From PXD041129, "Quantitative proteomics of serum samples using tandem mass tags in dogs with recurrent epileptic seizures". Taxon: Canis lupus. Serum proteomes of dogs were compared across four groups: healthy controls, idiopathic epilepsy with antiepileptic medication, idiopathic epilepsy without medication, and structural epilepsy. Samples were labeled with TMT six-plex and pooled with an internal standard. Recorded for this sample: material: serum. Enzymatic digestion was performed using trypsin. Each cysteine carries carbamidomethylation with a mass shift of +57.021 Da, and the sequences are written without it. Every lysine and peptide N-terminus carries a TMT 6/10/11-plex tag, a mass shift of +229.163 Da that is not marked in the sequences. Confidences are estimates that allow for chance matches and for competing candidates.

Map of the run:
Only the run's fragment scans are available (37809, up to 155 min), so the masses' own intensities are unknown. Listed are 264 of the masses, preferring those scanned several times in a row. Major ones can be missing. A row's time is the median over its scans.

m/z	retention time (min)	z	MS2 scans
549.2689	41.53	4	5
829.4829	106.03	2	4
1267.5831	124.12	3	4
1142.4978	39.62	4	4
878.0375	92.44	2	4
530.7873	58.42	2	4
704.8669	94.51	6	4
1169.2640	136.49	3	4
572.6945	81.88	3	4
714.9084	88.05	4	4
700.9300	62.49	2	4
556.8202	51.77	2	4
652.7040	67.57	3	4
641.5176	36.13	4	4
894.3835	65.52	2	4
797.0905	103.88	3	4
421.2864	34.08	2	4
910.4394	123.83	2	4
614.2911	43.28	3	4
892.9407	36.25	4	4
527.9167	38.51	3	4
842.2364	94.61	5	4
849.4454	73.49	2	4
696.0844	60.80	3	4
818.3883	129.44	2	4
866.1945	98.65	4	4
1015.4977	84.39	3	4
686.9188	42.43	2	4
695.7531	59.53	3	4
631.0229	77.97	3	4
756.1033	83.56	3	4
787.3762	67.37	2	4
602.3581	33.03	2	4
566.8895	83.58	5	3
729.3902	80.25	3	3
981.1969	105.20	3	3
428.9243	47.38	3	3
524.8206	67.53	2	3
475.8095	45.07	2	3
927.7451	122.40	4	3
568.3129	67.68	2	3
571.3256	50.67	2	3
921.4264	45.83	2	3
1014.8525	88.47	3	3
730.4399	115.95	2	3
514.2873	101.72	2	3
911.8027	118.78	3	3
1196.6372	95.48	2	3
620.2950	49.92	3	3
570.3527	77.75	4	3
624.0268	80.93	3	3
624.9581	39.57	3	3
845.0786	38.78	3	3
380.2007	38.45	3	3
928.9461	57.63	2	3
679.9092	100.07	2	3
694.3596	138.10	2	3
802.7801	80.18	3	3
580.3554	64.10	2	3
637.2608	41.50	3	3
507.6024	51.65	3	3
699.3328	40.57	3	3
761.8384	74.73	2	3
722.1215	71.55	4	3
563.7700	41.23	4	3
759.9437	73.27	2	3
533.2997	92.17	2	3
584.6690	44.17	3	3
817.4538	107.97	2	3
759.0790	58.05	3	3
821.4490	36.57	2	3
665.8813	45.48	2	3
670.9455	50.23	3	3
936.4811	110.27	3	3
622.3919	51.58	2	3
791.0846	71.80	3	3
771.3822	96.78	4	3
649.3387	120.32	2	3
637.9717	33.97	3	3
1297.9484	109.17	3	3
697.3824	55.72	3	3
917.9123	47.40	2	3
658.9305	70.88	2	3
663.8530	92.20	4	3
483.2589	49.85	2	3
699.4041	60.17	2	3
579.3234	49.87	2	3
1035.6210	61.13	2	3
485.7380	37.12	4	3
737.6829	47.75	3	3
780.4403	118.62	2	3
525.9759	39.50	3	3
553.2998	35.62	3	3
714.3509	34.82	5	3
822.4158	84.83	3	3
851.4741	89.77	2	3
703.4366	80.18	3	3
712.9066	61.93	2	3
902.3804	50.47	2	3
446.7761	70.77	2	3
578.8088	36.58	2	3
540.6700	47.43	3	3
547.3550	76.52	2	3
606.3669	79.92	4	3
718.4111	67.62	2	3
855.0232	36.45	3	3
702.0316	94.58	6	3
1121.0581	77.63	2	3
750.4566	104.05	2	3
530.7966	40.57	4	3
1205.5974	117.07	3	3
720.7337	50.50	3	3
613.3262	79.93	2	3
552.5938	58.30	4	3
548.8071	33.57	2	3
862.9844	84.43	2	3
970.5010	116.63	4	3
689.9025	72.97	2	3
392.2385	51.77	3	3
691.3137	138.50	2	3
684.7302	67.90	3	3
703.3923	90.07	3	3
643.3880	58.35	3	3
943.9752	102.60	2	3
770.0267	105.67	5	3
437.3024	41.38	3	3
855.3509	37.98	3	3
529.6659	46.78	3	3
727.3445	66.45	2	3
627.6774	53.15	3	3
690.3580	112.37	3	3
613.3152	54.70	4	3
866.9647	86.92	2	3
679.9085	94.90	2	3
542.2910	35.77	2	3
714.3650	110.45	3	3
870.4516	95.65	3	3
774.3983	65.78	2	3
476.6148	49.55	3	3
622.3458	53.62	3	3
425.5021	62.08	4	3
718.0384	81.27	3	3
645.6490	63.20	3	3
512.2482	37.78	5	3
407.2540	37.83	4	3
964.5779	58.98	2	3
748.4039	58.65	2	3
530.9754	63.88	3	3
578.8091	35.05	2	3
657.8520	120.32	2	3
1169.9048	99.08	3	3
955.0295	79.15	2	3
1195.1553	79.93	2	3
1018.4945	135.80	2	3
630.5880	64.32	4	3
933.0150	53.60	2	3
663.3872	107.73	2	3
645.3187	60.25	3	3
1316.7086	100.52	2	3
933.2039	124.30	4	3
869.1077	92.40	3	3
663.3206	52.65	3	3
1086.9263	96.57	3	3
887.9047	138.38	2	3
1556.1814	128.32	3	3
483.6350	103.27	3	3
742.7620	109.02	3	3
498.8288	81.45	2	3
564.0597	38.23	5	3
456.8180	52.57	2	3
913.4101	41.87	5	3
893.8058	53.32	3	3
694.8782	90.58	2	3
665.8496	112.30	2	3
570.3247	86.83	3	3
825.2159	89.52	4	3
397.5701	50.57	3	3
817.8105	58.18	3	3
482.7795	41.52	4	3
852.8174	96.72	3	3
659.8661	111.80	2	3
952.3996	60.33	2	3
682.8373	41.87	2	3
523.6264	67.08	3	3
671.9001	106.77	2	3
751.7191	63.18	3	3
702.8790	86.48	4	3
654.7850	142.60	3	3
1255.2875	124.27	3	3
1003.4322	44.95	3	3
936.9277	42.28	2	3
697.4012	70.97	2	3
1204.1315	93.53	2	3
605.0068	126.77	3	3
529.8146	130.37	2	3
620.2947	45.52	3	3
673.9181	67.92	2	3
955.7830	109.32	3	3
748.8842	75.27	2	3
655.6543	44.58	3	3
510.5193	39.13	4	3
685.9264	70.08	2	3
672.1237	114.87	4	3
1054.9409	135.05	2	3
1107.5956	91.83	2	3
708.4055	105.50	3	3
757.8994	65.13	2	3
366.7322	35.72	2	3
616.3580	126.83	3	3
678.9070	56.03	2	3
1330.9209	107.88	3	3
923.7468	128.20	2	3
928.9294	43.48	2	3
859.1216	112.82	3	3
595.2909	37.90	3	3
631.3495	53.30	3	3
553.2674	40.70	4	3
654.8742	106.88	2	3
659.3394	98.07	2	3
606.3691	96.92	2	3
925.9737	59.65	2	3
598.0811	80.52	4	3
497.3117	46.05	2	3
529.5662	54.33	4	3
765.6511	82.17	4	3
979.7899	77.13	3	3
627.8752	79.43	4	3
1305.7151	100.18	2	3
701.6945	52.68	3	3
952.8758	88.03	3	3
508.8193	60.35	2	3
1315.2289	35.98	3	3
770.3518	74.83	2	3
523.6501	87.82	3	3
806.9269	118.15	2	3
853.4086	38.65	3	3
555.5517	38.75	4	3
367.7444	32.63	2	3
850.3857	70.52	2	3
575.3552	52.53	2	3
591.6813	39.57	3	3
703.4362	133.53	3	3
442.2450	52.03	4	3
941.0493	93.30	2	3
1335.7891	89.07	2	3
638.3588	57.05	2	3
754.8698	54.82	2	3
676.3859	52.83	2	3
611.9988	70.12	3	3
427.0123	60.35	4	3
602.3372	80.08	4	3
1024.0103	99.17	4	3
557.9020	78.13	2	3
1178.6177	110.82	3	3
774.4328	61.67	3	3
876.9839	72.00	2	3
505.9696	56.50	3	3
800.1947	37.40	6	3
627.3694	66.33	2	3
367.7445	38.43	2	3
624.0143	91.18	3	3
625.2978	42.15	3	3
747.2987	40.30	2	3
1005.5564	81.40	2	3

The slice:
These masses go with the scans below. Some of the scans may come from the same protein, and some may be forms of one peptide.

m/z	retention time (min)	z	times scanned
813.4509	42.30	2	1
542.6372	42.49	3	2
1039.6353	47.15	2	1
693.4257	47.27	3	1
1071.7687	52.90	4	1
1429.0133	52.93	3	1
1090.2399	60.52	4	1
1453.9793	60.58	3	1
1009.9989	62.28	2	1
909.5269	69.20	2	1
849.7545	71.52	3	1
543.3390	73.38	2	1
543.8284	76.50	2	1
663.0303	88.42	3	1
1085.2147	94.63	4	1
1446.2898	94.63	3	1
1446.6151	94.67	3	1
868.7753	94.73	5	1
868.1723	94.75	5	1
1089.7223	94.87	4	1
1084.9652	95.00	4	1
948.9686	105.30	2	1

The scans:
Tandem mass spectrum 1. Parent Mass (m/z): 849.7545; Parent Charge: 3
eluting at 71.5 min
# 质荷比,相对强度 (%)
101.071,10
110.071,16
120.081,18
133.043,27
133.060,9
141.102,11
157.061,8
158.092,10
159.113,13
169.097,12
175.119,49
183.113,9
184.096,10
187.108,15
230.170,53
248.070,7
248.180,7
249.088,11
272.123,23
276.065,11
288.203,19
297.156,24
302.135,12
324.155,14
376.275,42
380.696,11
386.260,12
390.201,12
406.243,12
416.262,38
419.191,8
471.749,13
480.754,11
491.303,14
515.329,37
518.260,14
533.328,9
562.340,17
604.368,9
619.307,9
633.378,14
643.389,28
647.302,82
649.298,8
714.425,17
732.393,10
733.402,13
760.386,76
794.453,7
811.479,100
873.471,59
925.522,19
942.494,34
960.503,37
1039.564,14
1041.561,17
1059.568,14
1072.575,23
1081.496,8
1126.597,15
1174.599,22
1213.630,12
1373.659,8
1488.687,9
Peak labels:
175.12 y1+
288.20 y2+
416.26 y3+
515.33 y4+
643.39 y5+
714.43 y6+
811.48 y7+
406.24 y7++
925.52 y8+
1039.56 y9+
1126.60 y10+
1213.63 y11+
1373.66 y12+
1488.69 y13+
390.20 b1+
518.26 b2+
647.30 b3+
760.39 b4+
873.47 b5+
960.50 b6+
1059.57 b7+
1174.60 b8+
158.09 y1-NH3+
794.45 y7-NH3+
942.49 b6-H2O+
1041.56 b7-H2O+
619.31 a3+
732.39 a4+
141.10 internal PA-CO
159.11 internal SV-CO
169.10 internal PA
187.11 internal SV
248.07 internal CS
276.07 internal DC
297.16 internal PAQ
302.14 internal SVD
101.07 Imm-Q
133.04 Imm-C(cam)
230.17 tag ion
Candidate: CQEILSVDCSSNNPAQVQLR (prob. 0.99)

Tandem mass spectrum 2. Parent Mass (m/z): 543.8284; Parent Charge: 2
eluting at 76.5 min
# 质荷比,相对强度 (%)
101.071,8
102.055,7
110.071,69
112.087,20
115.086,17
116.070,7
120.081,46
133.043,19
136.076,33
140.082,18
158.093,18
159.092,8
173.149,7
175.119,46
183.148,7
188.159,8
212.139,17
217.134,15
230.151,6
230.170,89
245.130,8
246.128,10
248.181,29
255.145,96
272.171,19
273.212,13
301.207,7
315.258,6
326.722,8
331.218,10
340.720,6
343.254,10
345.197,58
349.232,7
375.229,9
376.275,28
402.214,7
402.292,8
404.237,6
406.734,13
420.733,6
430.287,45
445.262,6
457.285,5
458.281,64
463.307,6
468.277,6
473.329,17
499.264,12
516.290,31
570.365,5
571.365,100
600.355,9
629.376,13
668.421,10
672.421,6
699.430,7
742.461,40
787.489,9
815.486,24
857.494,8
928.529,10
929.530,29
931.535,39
Peak labels:
175.12 y1+
272.17 y2+
516.29 y4+
629.38 y5+
742.46 y6+
345.20 b1+
458.28 b2+
571.37 b3+
668.42 b4+
815.49 b5+
158.09 y1-NH3+
255.15 y2-NH3+
402.21 y3-NH3+
499.26 y4-NH3+
430.29 a2+
787.49 a5+
217.13 internal PF-CO
245.13 internal PF
112.09 Imm-R-NH3
120.08 Imm-F
230.17 tag ion
Candidate: N(+0.98)IIPFPR (prob. 0.99)

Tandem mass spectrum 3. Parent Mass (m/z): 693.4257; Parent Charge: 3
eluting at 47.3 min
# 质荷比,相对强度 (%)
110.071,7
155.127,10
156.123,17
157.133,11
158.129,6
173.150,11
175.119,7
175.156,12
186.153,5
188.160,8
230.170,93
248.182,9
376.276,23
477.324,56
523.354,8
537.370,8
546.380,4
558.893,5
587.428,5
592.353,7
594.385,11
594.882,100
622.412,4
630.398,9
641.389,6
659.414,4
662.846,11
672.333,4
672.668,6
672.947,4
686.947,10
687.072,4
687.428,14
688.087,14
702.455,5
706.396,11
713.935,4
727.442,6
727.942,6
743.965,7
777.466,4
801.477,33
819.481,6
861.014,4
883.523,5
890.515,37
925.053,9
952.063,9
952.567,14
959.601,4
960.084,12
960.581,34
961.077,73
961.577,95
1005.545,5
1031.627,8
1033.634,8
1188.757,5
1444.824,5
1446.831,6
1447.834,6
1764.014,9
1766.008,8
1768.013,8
Peak labels:
376.28 y1+
477.32 y2+
592.35 y3+
706.40 y4+
819.48 y5+
890.52 y6+
1005.55 y7+
587.43 b1+
537.37 b3++
1188.76 b4+
594.88 b4++
630.40 b5++
686.95 b6++
743.97 b7++
801.48 b8++
687.43 precursor-H2O+++
230.17 tag ion
Candidate: KKEDALNDTK (prob. 0.99)

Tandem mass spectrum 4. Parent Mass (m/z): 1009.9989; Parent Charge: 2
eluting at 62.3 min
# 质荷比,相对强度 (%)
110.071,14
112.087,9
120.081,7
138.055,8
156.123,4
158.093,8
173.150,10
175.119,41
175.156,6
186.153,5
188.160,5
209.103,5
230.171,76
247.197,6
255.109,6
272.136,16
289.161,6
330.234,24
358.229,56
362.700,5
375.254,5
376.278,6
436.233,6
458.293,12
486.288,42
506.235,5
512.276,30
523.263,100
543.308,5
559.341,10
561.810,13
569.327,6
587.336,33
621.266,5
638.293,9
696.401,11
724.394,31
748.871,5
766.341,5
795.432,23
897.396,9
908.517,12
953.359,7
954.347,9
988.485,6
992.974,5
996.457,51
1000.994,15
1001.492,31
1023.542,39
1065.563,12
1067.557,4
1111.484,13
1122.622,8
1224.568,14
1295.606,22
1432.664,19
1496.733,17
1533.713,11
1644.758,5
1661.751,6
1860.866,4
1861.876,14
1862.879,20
Peak labels:
175.12 y1+
289.16 y2+
436.23 y3+
523.26 y4+
638.29 y5+
766.34 y6+
897.40 y7+
996.46 y8+
1111.48 y9+
1224.57 y10+
1295.61 y11+
1432.66 y12+
1533.71 y13+
358.23 b1+
486.29 b2+
587.34 b3+
724.39 b4+
795.43 b5+
908.52 b6+
1023.54 b7+
512.28 b7++
561.81 b8++
1496.73 b11+
748.87 b11++
158.09 y1-NH3+
272.14 y2-NH3+
506.24 y4-NH3+
621.27 y5-NH3+
1644.76 y14-NH3+
569.33 b3-H2O+
330.23 a1+
458.29 a2+
559.34 a3+
696.40 a4+
1000.99 precursor-H2O++
1001.49 precursor-NH3++
209.10 internal HA
110.07 Imm-H
112.09 Imm-R-NH3
120.08 Imm-F
230.17 tag ion
Candidate: QQTHALDVMQDSFNR (prob. 0.99)

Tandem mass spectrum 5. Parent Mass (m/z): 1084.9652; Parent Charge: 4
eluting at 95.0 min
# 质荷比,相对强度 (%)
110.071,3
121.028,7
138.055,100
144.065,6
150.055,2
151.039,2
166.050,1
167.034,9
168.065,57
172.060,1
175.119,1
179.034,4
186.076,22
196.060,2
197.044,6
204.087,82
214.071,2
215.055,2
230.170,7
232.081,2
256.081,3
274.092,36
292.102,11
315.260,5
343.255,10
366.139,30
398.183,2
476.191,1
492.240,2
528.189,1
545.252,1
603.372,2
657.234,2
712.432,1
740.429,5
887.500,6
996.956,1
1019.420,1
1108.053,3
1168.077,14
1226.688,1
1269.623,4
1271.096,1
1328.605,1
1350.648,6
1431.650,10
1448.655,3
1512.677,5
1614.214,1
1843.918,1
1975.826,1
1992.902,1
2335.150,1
Peak labels:
175.12 y1+
343.26 b1+
603.37 b3+
740.43 b4+
887.50 b5+
1226.69 b8+
1843.92 b13+
1512.68 y12-NH3+
315.26 a1+
712.43 a4+
138.06 HexNAc fragment
144.07 HexNAc fragment
168.07 HexNAc-2H2O
186.08 HexNAc-H2O
204.09 HexNAc
274.09 NeuAc-H2O
292.10 NeuAc
366.14 HexHexNAc
528.19 Hex2HexNAc
657.23 HexHexNAcNeuAc
1168.08 Y1++
1269.62 Y2++
1350.65 Y3++
2335.15 Y1+
398.18 internal PYH
545.25 internal PYHF
110.07 Imm-H
230.17 tag ion
Candidate: IPYHFPIEFPEEDN(+2204.77)R (prob. 0.90)

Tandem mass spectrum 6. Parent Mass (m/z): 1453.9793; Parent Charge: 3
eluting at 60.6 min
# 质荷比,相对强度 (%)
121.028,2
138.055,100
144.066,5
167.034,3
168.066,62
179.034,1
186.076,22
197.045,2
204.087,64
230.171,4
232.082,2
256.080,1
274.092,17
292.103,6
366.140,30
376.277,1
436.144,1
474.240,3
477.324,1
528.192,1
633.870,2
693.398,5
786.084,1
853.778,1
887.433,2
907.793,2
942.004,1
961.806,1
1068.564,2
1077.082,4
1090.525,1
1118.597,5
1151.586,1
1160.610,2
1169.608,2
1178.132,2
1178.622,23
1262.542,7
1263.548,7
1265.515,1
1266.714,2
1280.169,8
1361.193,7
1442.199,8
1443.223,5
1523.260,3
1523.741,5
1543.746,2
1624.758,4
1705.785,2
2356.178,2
Peak labels:
376.28 y1+
477.32 y2+
693.40 y4+
633.87 y7++
474.24 b2+
887.43 b6+
138.06 HexNAc fragment
144.07 HexNAc fragment
168.07 HexNAc-2H2O
186.08 HexNAc-H2O
204.09 HexNAc
274.09 NeuAc-H2O
292.10 NeuAc
366.14 HexHexNAc
528.19 Hex2HexNAc
786.08 Y1+++
853.78 Y2+++
907.79 Y3+++
961.81 Y4+++
1077.08 Y0++
1178.62 Y1++
1280.17 Y2++
1361.19 Y3++
230.17 tag ion
Candidate: EDALN(+2204.77)DTKDSETK via the M+2 peak (prob. 0.90)

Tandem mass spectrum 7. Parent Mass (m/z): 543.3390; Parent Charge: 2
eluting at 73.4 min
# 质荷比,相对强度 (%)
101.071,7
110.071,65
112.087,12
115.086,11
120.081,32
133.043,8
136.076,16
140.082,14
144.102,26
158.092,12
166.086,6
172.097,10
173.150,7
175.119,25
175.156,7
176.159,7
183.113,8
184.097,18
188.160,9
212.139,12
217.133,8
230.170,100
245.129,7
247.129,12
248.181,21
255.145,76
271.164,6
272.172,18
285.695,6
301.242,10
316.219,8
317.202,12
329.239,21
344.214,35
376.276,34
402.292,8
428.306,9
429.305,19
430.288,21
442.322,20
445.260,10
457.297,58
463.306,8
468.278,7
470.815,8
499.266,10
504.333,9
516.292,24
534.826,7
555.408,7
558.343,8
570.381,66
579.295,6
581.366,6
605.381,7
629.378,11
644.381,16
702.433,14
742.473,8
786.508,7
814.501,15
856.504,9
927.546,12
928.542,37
Relative to scan 2, this peptide measures about 0.98 Da lighter. The peaks in common include that scan's y1+, y2+, y4+ and y5+. Moved by the same mass: that scan's b1+ to 344.21, b2+ to 457.30, b3+ to 570.38, b5+ to 814.50.
Peak labels:
175.12 y1+
272.17 y2+
516.29 y4+
629.38 y5+
344.21 b1+
457.30 b2+
570.38 b3+
814.50 b5+
158.09 y1-NH3+
255.15 y2-NH3+
499.27 y4-NH3+
316.22 a1+
429.31 a2+
786.51 a5+
534.83 precursor-NH3++
112.09 Imm-R-NH3
120.08 Imm-F
230.17 tag ion
Candidate: NIIPFPR (prob. 0.95)

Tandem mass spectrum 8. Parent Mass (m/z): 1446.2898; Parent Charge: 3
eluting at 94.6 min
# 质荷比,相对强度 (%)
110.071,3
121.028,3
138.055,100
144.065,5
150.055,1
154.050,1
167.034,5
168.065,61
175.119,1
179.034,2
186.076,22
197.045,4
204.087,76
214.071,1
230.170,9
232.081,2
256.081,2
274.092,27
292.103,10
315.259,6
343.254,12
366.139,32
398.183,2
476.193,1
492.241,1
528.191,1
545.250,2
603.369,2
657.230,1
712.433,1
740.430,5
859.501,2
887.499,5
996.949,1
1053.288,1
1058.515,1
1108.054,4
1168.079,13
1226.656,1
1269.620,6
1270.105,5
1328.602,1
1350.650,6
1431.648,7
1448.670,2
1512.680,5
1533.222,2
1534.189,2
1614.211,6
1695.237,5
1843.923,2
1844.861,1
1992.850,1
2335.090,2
Peak labels:
175.12 y1+
343.25 b1+
603.37 b3+
740.43 b4+
887.50 b5+
1843.92 b13+
1512.68 y12-NH3+
315.26 a1+
712.43 a4+
859.50 a5+
138.06 HexNAc fragment
144.07 HexNAc fragment
168.07 HexNAc-2H2O
186.08 HexNAc-H2O
204.09 HexNAc
274.09 NeuAc-H2O
292.10 NeuAc
366.14 HexHexNAc
528.19 Hex2HexNAc
657.23 HexHexNAcNeuAc
1168.08 Y1++
1269.62 Y2++
1350.65 Y3++
398.18 internal PYH
545.25 internal PYHF
110.07 Imm-H
230.17 tag ion
Candidate: IPYHFPIEFPEEDN(+2204.77)R (prob. 0.90)

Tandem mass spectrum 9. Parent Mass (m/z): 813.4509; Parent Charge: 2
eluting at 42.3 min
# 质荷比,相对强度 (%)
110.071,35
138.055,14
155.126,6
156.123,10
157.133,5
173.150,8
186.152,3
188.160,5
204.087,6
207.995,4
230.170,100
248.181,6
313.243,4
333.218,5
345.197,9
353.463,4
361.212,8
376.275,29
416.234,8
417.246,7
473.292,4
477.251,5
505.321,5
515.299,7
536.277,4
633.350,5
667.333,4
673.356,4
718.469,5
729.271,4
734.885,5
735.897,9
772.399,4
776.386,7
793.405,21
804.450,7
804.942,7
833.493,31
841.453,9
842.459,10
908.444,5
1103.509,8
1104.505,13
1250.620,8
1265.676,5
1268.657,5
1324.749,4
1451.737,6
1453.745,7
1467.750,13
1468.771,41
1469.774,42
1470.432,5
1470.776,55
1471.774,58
Peak labels:
376.28 y1+
505.32 y2+
793.41 y4+
908.44 y5+
1265.68 y6+
633.35 y6++
361.21 b1+
718.47 b2+
833.49 b3+
1250.62 b6+
776.39 y4-NH3+
333.22 a1+
804.45 precursor-H2O++
804.94 precursor-NH3++
230.17 tag ion
Candidate: MKDQCEK (prob. 0.98)

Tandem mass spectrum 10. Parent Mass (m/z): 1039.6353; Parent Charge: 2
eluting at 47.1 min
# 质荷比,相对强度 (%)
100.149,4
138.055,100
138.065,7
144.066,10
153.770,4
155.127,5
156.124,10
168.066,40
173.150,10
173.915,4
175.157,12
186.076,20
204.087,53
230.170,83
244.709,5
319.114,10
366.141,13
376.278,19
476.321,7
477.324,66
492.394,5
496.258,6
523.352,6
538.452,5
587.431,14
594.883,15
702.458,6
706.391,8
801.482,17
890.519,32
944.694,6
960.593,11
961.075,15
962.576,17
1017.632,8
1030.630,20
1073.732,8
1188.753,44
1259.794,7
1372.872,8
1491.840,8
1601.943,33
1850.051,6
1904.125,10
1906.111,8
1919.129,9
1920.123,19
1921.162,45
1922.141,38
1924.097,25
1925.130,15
Same neutral mass as scan 3, in a different charge state and at about the same time. Shared peaks include scan 3's b1+, b4+, b8++, y1+, y2+, y4+ and y6+.
Peak labels:
376.28 y1+
477.32 y2+
706.39 y4+
890.52 y6+
1491.84 y9+
587.43 b1+
944.69 b2+
1073.73 b3+
1188.75 b4+
1259.79 b5+
1372.87 b6+
1601.94 b8+
801.48 b8++
1030.63 precursor-H2O++
230.17 tag ion
Candidate: KKEDALNDTK (prob. 0.99)

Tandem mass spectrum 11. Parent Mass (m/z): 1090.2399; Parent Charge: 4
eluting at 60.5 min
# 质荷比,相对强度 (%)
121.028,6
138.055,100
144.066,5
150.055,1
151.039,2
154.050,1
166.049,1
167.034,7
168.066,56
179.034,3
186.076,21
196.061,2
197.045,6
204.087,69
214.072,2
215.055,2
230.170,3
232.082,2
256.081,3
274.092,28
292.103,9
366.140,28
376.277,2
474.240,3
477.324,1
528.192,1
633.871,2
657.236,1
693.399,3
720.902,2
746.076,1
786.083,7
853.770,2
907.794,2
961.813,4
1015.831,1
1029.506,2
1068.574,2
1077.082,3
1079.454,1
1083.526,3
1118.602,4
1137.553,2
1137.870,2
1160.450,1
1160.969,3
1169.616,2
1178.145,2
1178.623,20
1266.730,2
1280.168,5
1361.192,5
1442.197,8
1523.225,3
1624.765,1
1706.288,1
Peak labels:
376.28 y1+
477.32 y2+
693.40 y4+
1266.73 y7+
633.87 y7++
474.24 b2+
138.06 HexNAc fragment
144.07 HexNAc fragment
168.07 HexNAc-2H2O
186.08 HexNAc-H2O
204.09 HexNAc
274.09 NeuAc-H2O
292.10 NeuAc
366.14 HexHexNAc
528.19 Hex2HexNAc
657.24 HexHexNAcNeuAc
786.08 Y1+++
853.77 Y2+++
907.79 Y3+++
961.81 Y4+++
1015.83 Y5+++
1077.08 Y0++
1178.62 Y1++
1280.17 Y2++
1361.19 Y3++
230.17 tag ion
Candidate: EDALN(+2204.77)DTKDSETK (prob. 0.90)

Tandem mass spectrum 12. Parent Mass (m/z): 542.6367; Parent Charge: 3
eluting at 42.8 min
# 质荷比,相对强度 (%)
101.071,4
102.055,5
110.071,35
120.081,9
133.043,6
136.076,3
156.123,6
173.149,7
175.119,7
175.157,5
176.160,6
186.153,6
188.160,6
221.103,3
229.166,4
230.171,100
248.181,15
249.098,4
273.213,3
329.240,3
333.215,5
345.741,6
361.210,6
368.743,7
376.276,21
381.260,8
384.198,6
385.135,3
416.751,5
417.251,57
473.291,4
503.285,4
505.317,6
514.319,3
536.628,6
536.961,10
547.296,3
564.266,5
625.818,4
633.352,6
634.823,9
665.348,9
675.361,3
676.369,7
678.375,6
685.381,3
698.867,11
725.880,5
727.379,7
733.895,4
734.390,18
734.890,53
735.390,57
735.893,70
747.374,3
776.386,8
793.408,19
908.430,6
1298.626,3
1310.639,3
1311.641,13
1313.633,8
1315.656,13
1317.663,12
The same neutral mass as scan 9, at another charge and at about the same time. Recurring here: scan 9's b1+, y1+, y2+, y4+, y5+ and y6++.
Peak labels:
376.28 y1+
505.32 y2+
665.35 y3+
793.41 y4+
908.43 y5+
633.35 y6++
361.21 b1+
417.25 b3++
625.82 b6++
776.39 y4-NH3+
333.22 a1+
536.63 precursor-H2O+++
536.96 precursor-NH3+++
101.07 Imm-Q
102.06 Imm-E
133.04 Imm-C(cam)
230.17 tag ion
Candidate: MKDQCEK (prob. 0.99)

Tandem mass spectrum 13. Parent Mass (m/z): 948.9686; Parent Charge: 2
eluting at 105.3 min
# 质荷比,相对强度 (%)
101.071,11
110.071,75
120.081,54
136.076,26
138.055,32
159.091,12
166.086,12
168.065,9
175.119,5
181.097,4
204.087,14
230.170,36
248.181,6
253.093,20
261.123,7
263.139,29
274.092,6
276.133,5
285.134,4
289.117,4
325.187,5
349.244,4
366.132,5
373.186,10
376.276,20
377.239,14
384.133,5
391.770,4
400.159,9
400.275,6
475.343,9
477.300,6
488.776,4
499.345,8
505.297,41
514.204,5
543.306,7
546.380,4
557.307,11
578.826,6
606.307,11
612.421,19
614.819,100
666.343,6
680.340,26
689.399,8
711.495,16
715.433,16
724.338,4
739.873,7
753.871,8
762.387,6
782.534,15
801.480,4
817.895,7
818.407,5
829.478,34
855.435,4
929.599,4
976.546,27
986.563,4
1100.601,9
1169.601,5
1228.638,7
Peak labels:
166.09 y1+
263.14 y2+
377.24 b1+
505.30 b2+
715.43 b4+
829.48 b5+
976.55 b6+
557.31 b7++
1228.64 b8+
614.82 b8++
680.34 b9++
753.87 b10++
817.90 b11++
373.19 y3-H2O+
606.31 b8-NH3++
349.24 a1+
477.30 a2+
801.48 a5+
253.09 internal HD
276.13 internal FQ
285.13 internal FH
325.19 internal PLN
384.13 internal HDM
400.16 internal FHD
514.20 internal NFHD
724.34 internal PLNFHD
101.07 Imm-Q
110.07 Imm-H
120.08 Imm-F
230.17 tag ion
Candidate: FQPLNFHDMFQPF (prob. 0.99)

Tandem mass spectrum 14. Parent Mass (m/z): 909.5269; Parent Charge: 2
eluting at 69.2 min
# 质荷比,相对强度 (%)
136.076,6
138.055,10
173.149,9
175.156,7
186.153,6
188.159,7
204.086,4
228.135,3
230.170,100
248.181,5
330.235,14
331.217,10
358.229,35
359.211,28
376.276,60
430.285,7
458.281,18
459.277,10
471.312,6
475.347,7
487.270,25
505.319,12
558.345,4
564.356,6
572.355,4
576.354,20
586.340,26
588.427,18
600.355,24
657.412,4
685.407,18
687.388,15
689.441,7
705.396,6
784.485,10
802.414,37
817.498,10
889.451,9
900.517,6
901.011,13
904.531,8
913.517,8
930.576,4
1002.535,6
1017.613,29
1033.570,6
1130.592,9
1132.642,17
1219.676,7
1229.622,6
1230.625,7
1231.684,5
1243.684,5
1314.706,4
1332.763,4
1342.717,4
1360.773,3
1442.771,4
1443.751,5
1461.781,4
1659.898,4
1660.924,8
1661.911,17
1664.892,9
Peak labels:
376.28 y1+
505.32 y2+
576.35 y3+
689.44 y4+
817.50 y5+
930.58 y6+
1017.61 y7+
358.23 b1+
487.27 b2+
600.36 b3+
687.39 b4+
1442.77 b11+
558.35 y3-H2O+
330.24 a1+
459.28 a2+
572.36 a3+
900.52 precursor-H2O++
901.01 precursor-NH3++
230.17 tag ion
Candidate: QELSNSLQIAEK (prob. 0.99)

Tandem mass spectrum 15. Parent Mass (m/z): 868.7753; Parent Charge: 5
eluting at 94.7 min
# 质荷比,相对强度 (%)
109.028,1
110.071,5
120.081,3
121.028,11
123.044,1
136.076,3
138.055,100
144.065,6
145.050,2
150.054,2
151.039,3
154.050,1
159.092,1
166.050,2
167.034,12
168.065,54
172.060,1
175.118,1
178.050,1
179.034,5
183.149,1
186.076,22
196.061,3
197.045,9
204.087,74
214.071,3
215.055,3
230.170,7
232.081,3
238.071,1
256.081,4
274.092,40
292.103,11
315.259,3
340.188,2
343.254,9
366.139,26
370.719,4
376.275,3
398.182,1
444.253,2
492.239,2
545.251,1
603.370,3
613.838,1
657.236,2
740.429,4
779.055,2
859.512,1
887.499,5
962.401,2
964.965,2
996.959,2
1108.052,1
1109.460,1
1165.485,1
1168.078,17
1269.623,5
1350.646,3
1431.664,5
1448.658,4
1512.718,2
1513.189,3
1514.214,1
Peak labels:
175.12 y1+
343.25 b1+
603.37 b3+
740.43 b4+
370.72 b4++
887.50 b5+
444.25 b5++
613.84 b8++
315.26 a1+
138.06 HexNAc fragment
144.07 HexNAc fragment
168.07 HexNAc-2H2O
186.08 HexNAc-H2O
204.09 HexNAc
274.09 NeuAc-H2O
292.10 NeuAc
366.14 HexHexNAc
657.24 HexHexNAcNeuAc
779.06 Y1+++
1168.08 Y1++
1269.62 Y2++
1350.65 Y3++
1431.66 Y4++
340.19 internal PIE
398.18 internal PYH
545.25 internal PYHF
110.07 Imm-H
120.08 Imm-F
136.08 Imm-Y
230.17 tag ion
Candidate: IPYHFPIEFPEEDNR plus an N-glycan near 2206 Da; its composition is open, taking the precursor as the M+2 isotope peak (prob. 0.90)

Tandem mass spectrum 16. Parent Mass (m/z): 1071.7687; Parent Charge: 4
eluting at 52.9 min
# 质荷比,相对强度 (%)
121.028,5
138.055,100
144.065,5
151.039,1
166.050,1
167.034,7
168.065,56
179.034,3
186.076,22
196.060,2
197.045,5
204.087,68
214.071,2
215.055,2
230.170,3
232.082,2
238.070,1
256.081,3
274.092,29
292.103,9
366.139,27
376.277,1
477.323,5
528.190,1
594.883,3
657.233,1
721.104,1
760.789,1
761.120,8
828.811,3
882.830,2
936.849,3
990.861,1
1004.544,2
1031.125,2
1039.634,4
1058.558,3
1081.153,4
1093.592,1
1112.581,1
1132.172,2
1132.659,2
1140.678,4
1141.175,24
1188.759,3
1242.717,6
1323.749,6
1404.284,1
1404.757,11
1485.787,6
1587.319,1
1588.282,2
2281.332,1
Peak labels:
376.28 y1+
477.32 y2+
1188.76 b4+
594.88 b4++
138.06 HexNAc fragment
144.07 HexNAc fragment
168.07 HexNAc-2H2O
186.08 HexNAc-H2O
204.09 HexNAc
274.09 NeuAc-H2O
292.10 NeuAc
366.14 HexHexNAc
528.19 Hex2HexNAc
657.23 HexHexNAcNeuAc
761.12 Y1+++
828.81 Y2+++
882.83 Y3+++
936.85 Y4+++
990.86 Y5+++
1039.63 Y0++
1141.18 Y1++
1242.72 Y2++
1323.75 Y3++
1404.76 Y4++
1485.79 Y5++
2281.33 Y1+
230.17 tag ion
Candidate: KKEDALN(+2204.77)DTK via the M+1 peak (prob. 0.90)

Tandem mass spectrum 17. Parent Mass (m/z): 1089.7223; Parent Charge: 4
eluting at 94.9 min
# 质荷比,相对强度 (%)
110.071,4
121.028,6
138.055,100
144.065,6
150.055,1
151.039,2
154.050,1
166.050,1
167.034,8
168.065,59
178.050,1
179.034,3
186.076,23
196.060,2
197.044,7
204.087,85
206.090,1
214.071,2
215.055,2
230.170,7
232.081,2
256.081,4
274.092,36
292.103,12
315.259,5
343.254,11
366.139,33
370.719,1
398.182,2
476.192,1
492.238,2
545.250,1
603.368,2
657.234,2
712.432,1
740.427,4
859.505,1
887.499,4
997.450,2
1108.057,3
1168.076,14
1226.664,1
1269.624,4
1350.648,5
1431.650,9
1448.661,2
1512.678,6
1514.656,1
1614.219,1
Peak labels:
343.25 b1+
603.37 b3+
740.43 b4+
370.72 b4++
887.50 b5+
1226.66 b8+
1512.68 y12-NH3+
315.26 a1+
712.43 a4+
859.51 a5+
138.06 HexNAc fragment
144.07 HexNAc fragment
168.07 HexNAc-2H2O
186.08 HexNAc-H2O
204.09 HexNAc
366.14 HexHexNAc
1168.08 Y1++
1269.62 Y2++
1350.65 Y3++
1431.65 Y4++
398.18 internal PYH
545.25 internal PYHF
110.07 Imm-H
230.17 tag ion
Candidate: IPYHFPIEFPEEDNR, glycosylated (about 2223 Da of glycan, composition uncertain), taking the precursor as the M+1 isotope peak (prob. 0.90)

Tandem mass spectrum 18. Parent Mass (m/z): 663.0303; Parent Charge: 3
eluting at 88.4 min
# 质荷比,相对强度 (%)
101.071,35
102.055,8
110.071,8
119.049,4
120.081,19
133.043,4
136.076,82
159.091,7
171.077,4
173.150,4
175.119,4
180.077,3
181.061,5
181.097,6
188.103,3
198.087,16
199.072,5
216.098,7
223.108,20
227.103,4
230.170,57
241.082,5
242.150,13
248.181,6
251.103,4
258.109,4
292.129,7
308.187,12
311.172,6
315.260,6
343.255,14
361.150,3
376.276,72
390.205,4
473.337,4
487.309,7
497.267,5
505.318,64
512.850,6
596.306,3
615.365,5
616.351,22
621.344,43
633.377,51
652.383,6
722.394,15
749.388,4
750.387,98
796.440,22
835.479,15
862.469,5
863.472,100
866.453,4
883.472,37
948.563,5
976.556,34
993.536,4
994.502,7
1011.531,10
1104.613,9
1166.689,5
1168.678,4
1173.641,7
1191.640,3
Peak labels:
376.28 y1+
505.32 y2+
633.38 y3+
796.44 y4+
883.47 y5+
1011.53 y6+
343.26 b1+
621.34 b3+
750.39 b4+
863.47 b5+
976.56 b6+
1104.61 b7+
1191.64 b8+
487.31 y2-H2O+
615.37 y3-H2O+
616.35 y3-NH3+
308.19 y3-H2O++
866.45 y5-NH3+
994.50 y6-NH3+
497.27 y6-H2O++
1173.64 b8-H2O+
315.26 a1+
722.39 a4+
835.48 a5+
948.56 a6+
188.10 internal QS-CO
198.09 internal QS-H2O
216.10 internal QS
223.11 internal SY-CO
242.15 internal LQ
251.10 internal SY
258.11 internal QE
292.13 internal YQ
101.07 Imm-Q
102.06 Imm-E
136.08 Imm-Y
230.17 tag ion
Candidate: LYDELLQSYQEK (prob. 0.99)

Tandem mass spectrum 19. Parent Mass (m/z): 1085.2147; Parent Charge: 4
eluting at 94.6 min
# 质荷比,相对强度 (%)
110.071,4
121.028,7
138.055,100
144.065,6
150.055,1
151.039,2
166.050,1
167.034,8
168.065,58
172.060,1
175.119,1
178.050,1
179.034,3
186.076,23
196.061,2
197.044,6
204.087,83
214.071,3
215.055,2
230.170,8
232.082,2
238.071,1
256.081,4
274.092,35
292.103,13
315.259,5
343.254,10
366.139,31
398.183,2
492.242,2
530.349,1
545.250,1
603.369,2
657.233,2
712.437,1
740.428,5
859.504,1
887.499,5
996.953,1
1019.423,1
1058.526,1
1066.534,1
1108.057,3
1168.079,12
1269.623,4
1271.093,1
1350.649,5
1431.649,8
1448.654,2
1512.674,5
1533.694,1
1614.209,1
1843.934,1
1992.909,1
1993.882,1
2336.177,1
Peak labels:
175.12 y1+
343.25 b1+
603.37 b3+
740.43 b4+
887.50 b5+
1512.67 y12-NH3+
315.26 a1+
712.44 a4+
859.50 a5+
138.06 HexNAc fragment
144.07 HexNAc fragment
168.07 HexNAc-2H2O
186.08 HexNAc-H2O
204.09 HexNAc
274.09 NeuAc-H2O
292.10 NeuAc
366.14 HexHexNAc
657.23 HexHexNAcNeuAc
1066.53 Y0++
1168.08 Y1++
1269.62 Y2++
1350.65 Y3++
398.18 internal PYH
545.25 internal PYHF
110.07 Imm-H
230.17 tag ion
Candidate: IPYHFPIEFPEEDN(+2204.77)R via the M+1 peak (prob. 0.90)

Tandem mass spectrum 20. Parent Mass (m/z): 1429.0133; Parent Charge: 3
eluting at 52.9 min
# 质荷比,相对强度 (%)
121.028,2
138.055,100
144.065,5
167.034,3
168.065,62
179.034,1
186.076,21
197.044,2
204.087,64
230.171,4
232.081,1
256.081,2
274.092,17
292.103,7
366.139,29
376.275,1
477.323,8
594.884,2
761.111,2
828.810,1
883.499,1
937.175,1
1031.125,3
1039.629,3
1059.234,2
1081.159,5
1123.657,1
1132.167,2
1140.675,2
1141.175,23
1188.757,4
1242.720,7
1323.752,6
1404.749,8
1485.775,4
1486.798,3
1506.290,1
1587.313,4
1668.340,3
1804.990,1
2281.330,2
Peak labels:
376.28 y1+
477.32 y2+
1188.76 b4+
594.88 b4++
138.06 HexNAc fragment
144.07 HexNAc fragment
168.07 HexNAc-2H2O
186.08 HexNAc-H2O
204.09 HexNAc
274.09 NeuAc-H2O
292.10 NeuAc
366.14 HexHexNAc
761.11 Y1+++
828.81 Y2+++
1039.63 Y0++
1141.18 Y1++
1242.72 Y2++
1323.75 Y3++
1404.75 Y4++
1485.78 Y5++
2281.33 Y1+
230.17 tag ion
Candidate: KKEDALN(+2204.77)DTK via the M+2 peak (prob. 0.90)

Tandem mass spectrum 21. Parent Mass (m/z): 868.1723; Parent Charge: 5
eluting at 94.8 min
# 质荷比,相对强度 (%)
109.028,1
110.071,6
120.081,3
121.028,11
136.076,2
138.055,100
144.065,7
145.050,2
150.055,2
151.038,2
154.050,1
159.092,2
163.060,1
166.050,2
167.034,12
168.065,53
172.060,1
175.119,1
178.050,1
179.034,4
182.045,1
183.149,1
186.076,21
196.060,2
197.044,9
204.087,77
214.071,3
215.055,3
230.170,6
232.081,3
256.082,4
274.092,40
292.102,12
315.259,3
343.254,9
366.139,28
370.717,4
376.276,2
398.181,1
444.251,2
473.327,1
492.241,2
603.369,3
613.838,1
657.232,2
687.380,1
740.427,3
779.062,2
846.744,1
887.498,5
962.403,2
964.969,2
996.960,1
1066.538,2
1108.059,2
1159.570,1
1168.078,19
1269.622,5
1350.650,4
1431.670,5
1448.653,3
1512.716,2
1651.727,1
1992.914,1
Peak labels:
175.12 y1+
343.25 b1+
603.37 b3+
740.43 b4+
370.72 b4++
887.50 b5+
444.25 b5++
613.84 b8++
687.38 b9++
315.26 a1+
138.06 HexNAc fragment
144.07 HexNAc fragment
168.07 HexNAc-2H2O
186.08 HexNAc-H2O
204.09 HexNAc
274.09 NeuAc-H2O
292.10 NeuAc
366.14 HexHexNAc
657.23 HexHexNAcNeuAc
846.74 Y2+++
1066.54 Y0++
1168.08 Y1++
1269.62 Y2++
1350.65 Y3++
1431.67 Y4++
398.18 internal PYH
110.07 Imm-H
120.08 Imm-F
136.08 Imm-Y
230.17 tag ion
Candidate: IPYHFPIEFPEEDN(+2204.77)R (prob. 0.90)

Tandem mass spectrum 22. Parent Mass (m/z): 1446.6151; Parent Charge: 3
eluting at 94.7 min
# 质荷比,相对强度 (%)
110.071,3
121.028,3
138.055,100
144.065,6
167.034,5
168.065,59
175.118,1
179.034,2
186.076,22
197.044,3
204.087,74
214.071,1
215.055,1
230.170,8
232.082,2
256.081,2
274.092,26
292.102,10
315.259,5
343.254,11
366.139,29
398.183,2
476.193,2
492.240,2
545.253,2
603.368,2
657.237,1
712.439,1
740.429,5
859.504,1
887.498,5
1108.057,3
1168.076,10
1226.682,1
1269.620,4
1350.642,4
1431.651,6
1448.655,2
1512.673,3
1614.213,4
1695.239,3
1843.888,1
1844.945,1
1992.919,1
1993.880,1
Peak labels:
175.12 y1+
343.25 b1+
603.37 b3+
740.43 b4+
887.50 b5+
1226.68 b8+
1843.89 b13+
1512.67 y12-NH3+
315.26 a1+
712.44 a4+
859.50 a5+
138.06 HexNAc fragment
144.07 HexNAc fragment
168.07 HexNAc-2H2O
186.08 HexNAc-H2O
204.09 HexNAc
274.09 NeuAc-H2O
292.10 NeuAc
366.14 HexHexNAc
657.24 HexHexNAcNeuAc
1168.08 Y1++
1269.62 Y2++
1350.64 Y3++
1431.65 Y4++
398.18 internal PYH
545.25 internal PYHF
110.07 Imm-H
230.17 tag ion
Candidate: IPYHFPIEFPEEDN(+2204.77)R via the M+1 peak (prob. 0.90)

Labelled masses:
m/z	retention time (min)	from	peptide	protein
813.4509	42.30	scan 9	MKDQCEK	CLU
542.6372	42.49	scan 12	MKDQCEK	CLU
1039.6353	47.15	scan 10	KKEDALNDTK	CLU
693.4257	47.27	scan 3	KKEDALNDTK	CLU
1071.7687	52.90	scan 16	KKEDALN(+2204.77)DTK via the M+1 peak	CLU
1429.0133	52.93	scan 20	KKEDALN(+2204.77)DTK via the M+2 peak	CLU
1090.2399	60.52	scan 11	EDALN(+2204.77)DTKDSETK	CLU
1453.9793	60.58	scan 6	EDALN(+2204.77)DTKDSETK via the M+2 peak	CLU
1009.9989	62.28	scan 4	QQTHALDVMQDSFNR	CLU
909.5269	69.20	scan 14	QELSNSLQIAEK	CLU
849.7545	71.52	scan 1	CQEILSVDCSSNNPAQVQLR	CLU
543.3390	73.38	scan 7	NIIPFPR	CLU
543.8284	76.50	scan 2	N(+0.98)IIPFPR	CLU
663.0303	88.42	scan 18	LYDELLQSYQEK	CLU
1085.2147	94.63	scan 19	IPYHFPIEFPEEDN(+2204.77)R via the M+1 peak	CLU
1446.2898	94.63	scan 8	IPYHFPIEFPEEDN(+2204.77)R	CLU
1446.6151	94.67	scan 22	IPYHFPIEFPEEDN(+2204.77)R via the M+1 peak	CLU
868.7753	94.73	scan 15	IPYHFPIEFPEEDNR with an N-glycan of about 2206 Da, composition not settled, taking the precursor as the M+2 isotope peak	CLU
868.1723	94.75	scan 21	IPYHFPIEFPEEDN(+2204.77)R	CLU
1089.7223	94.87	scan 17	IPYHFPIEFPEEDNR, glycosylated (about 2223 Da of glycan, composition uncertain), taking the precursor as the M+1 isotope peak	CLU
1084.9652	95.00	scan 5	IPYHFPIEFPEEDN(+2204.77)R	CLU
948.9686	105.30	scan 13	FQPLNFHDMFQPF	CLU

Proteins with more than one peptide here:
- Scans 1, 2, 3, 4, 5, 6, 7, 8, 9, 10, 11, 12, 13, 14, 15, 16, 17, 18, 19, 20, 21 and 22: 10 peptides of Clusterin (CLU, P25473). These scans cover residues 80-94, 168-182, 227-246, 264-278, 294-332 and 336-347 of its 445 residues.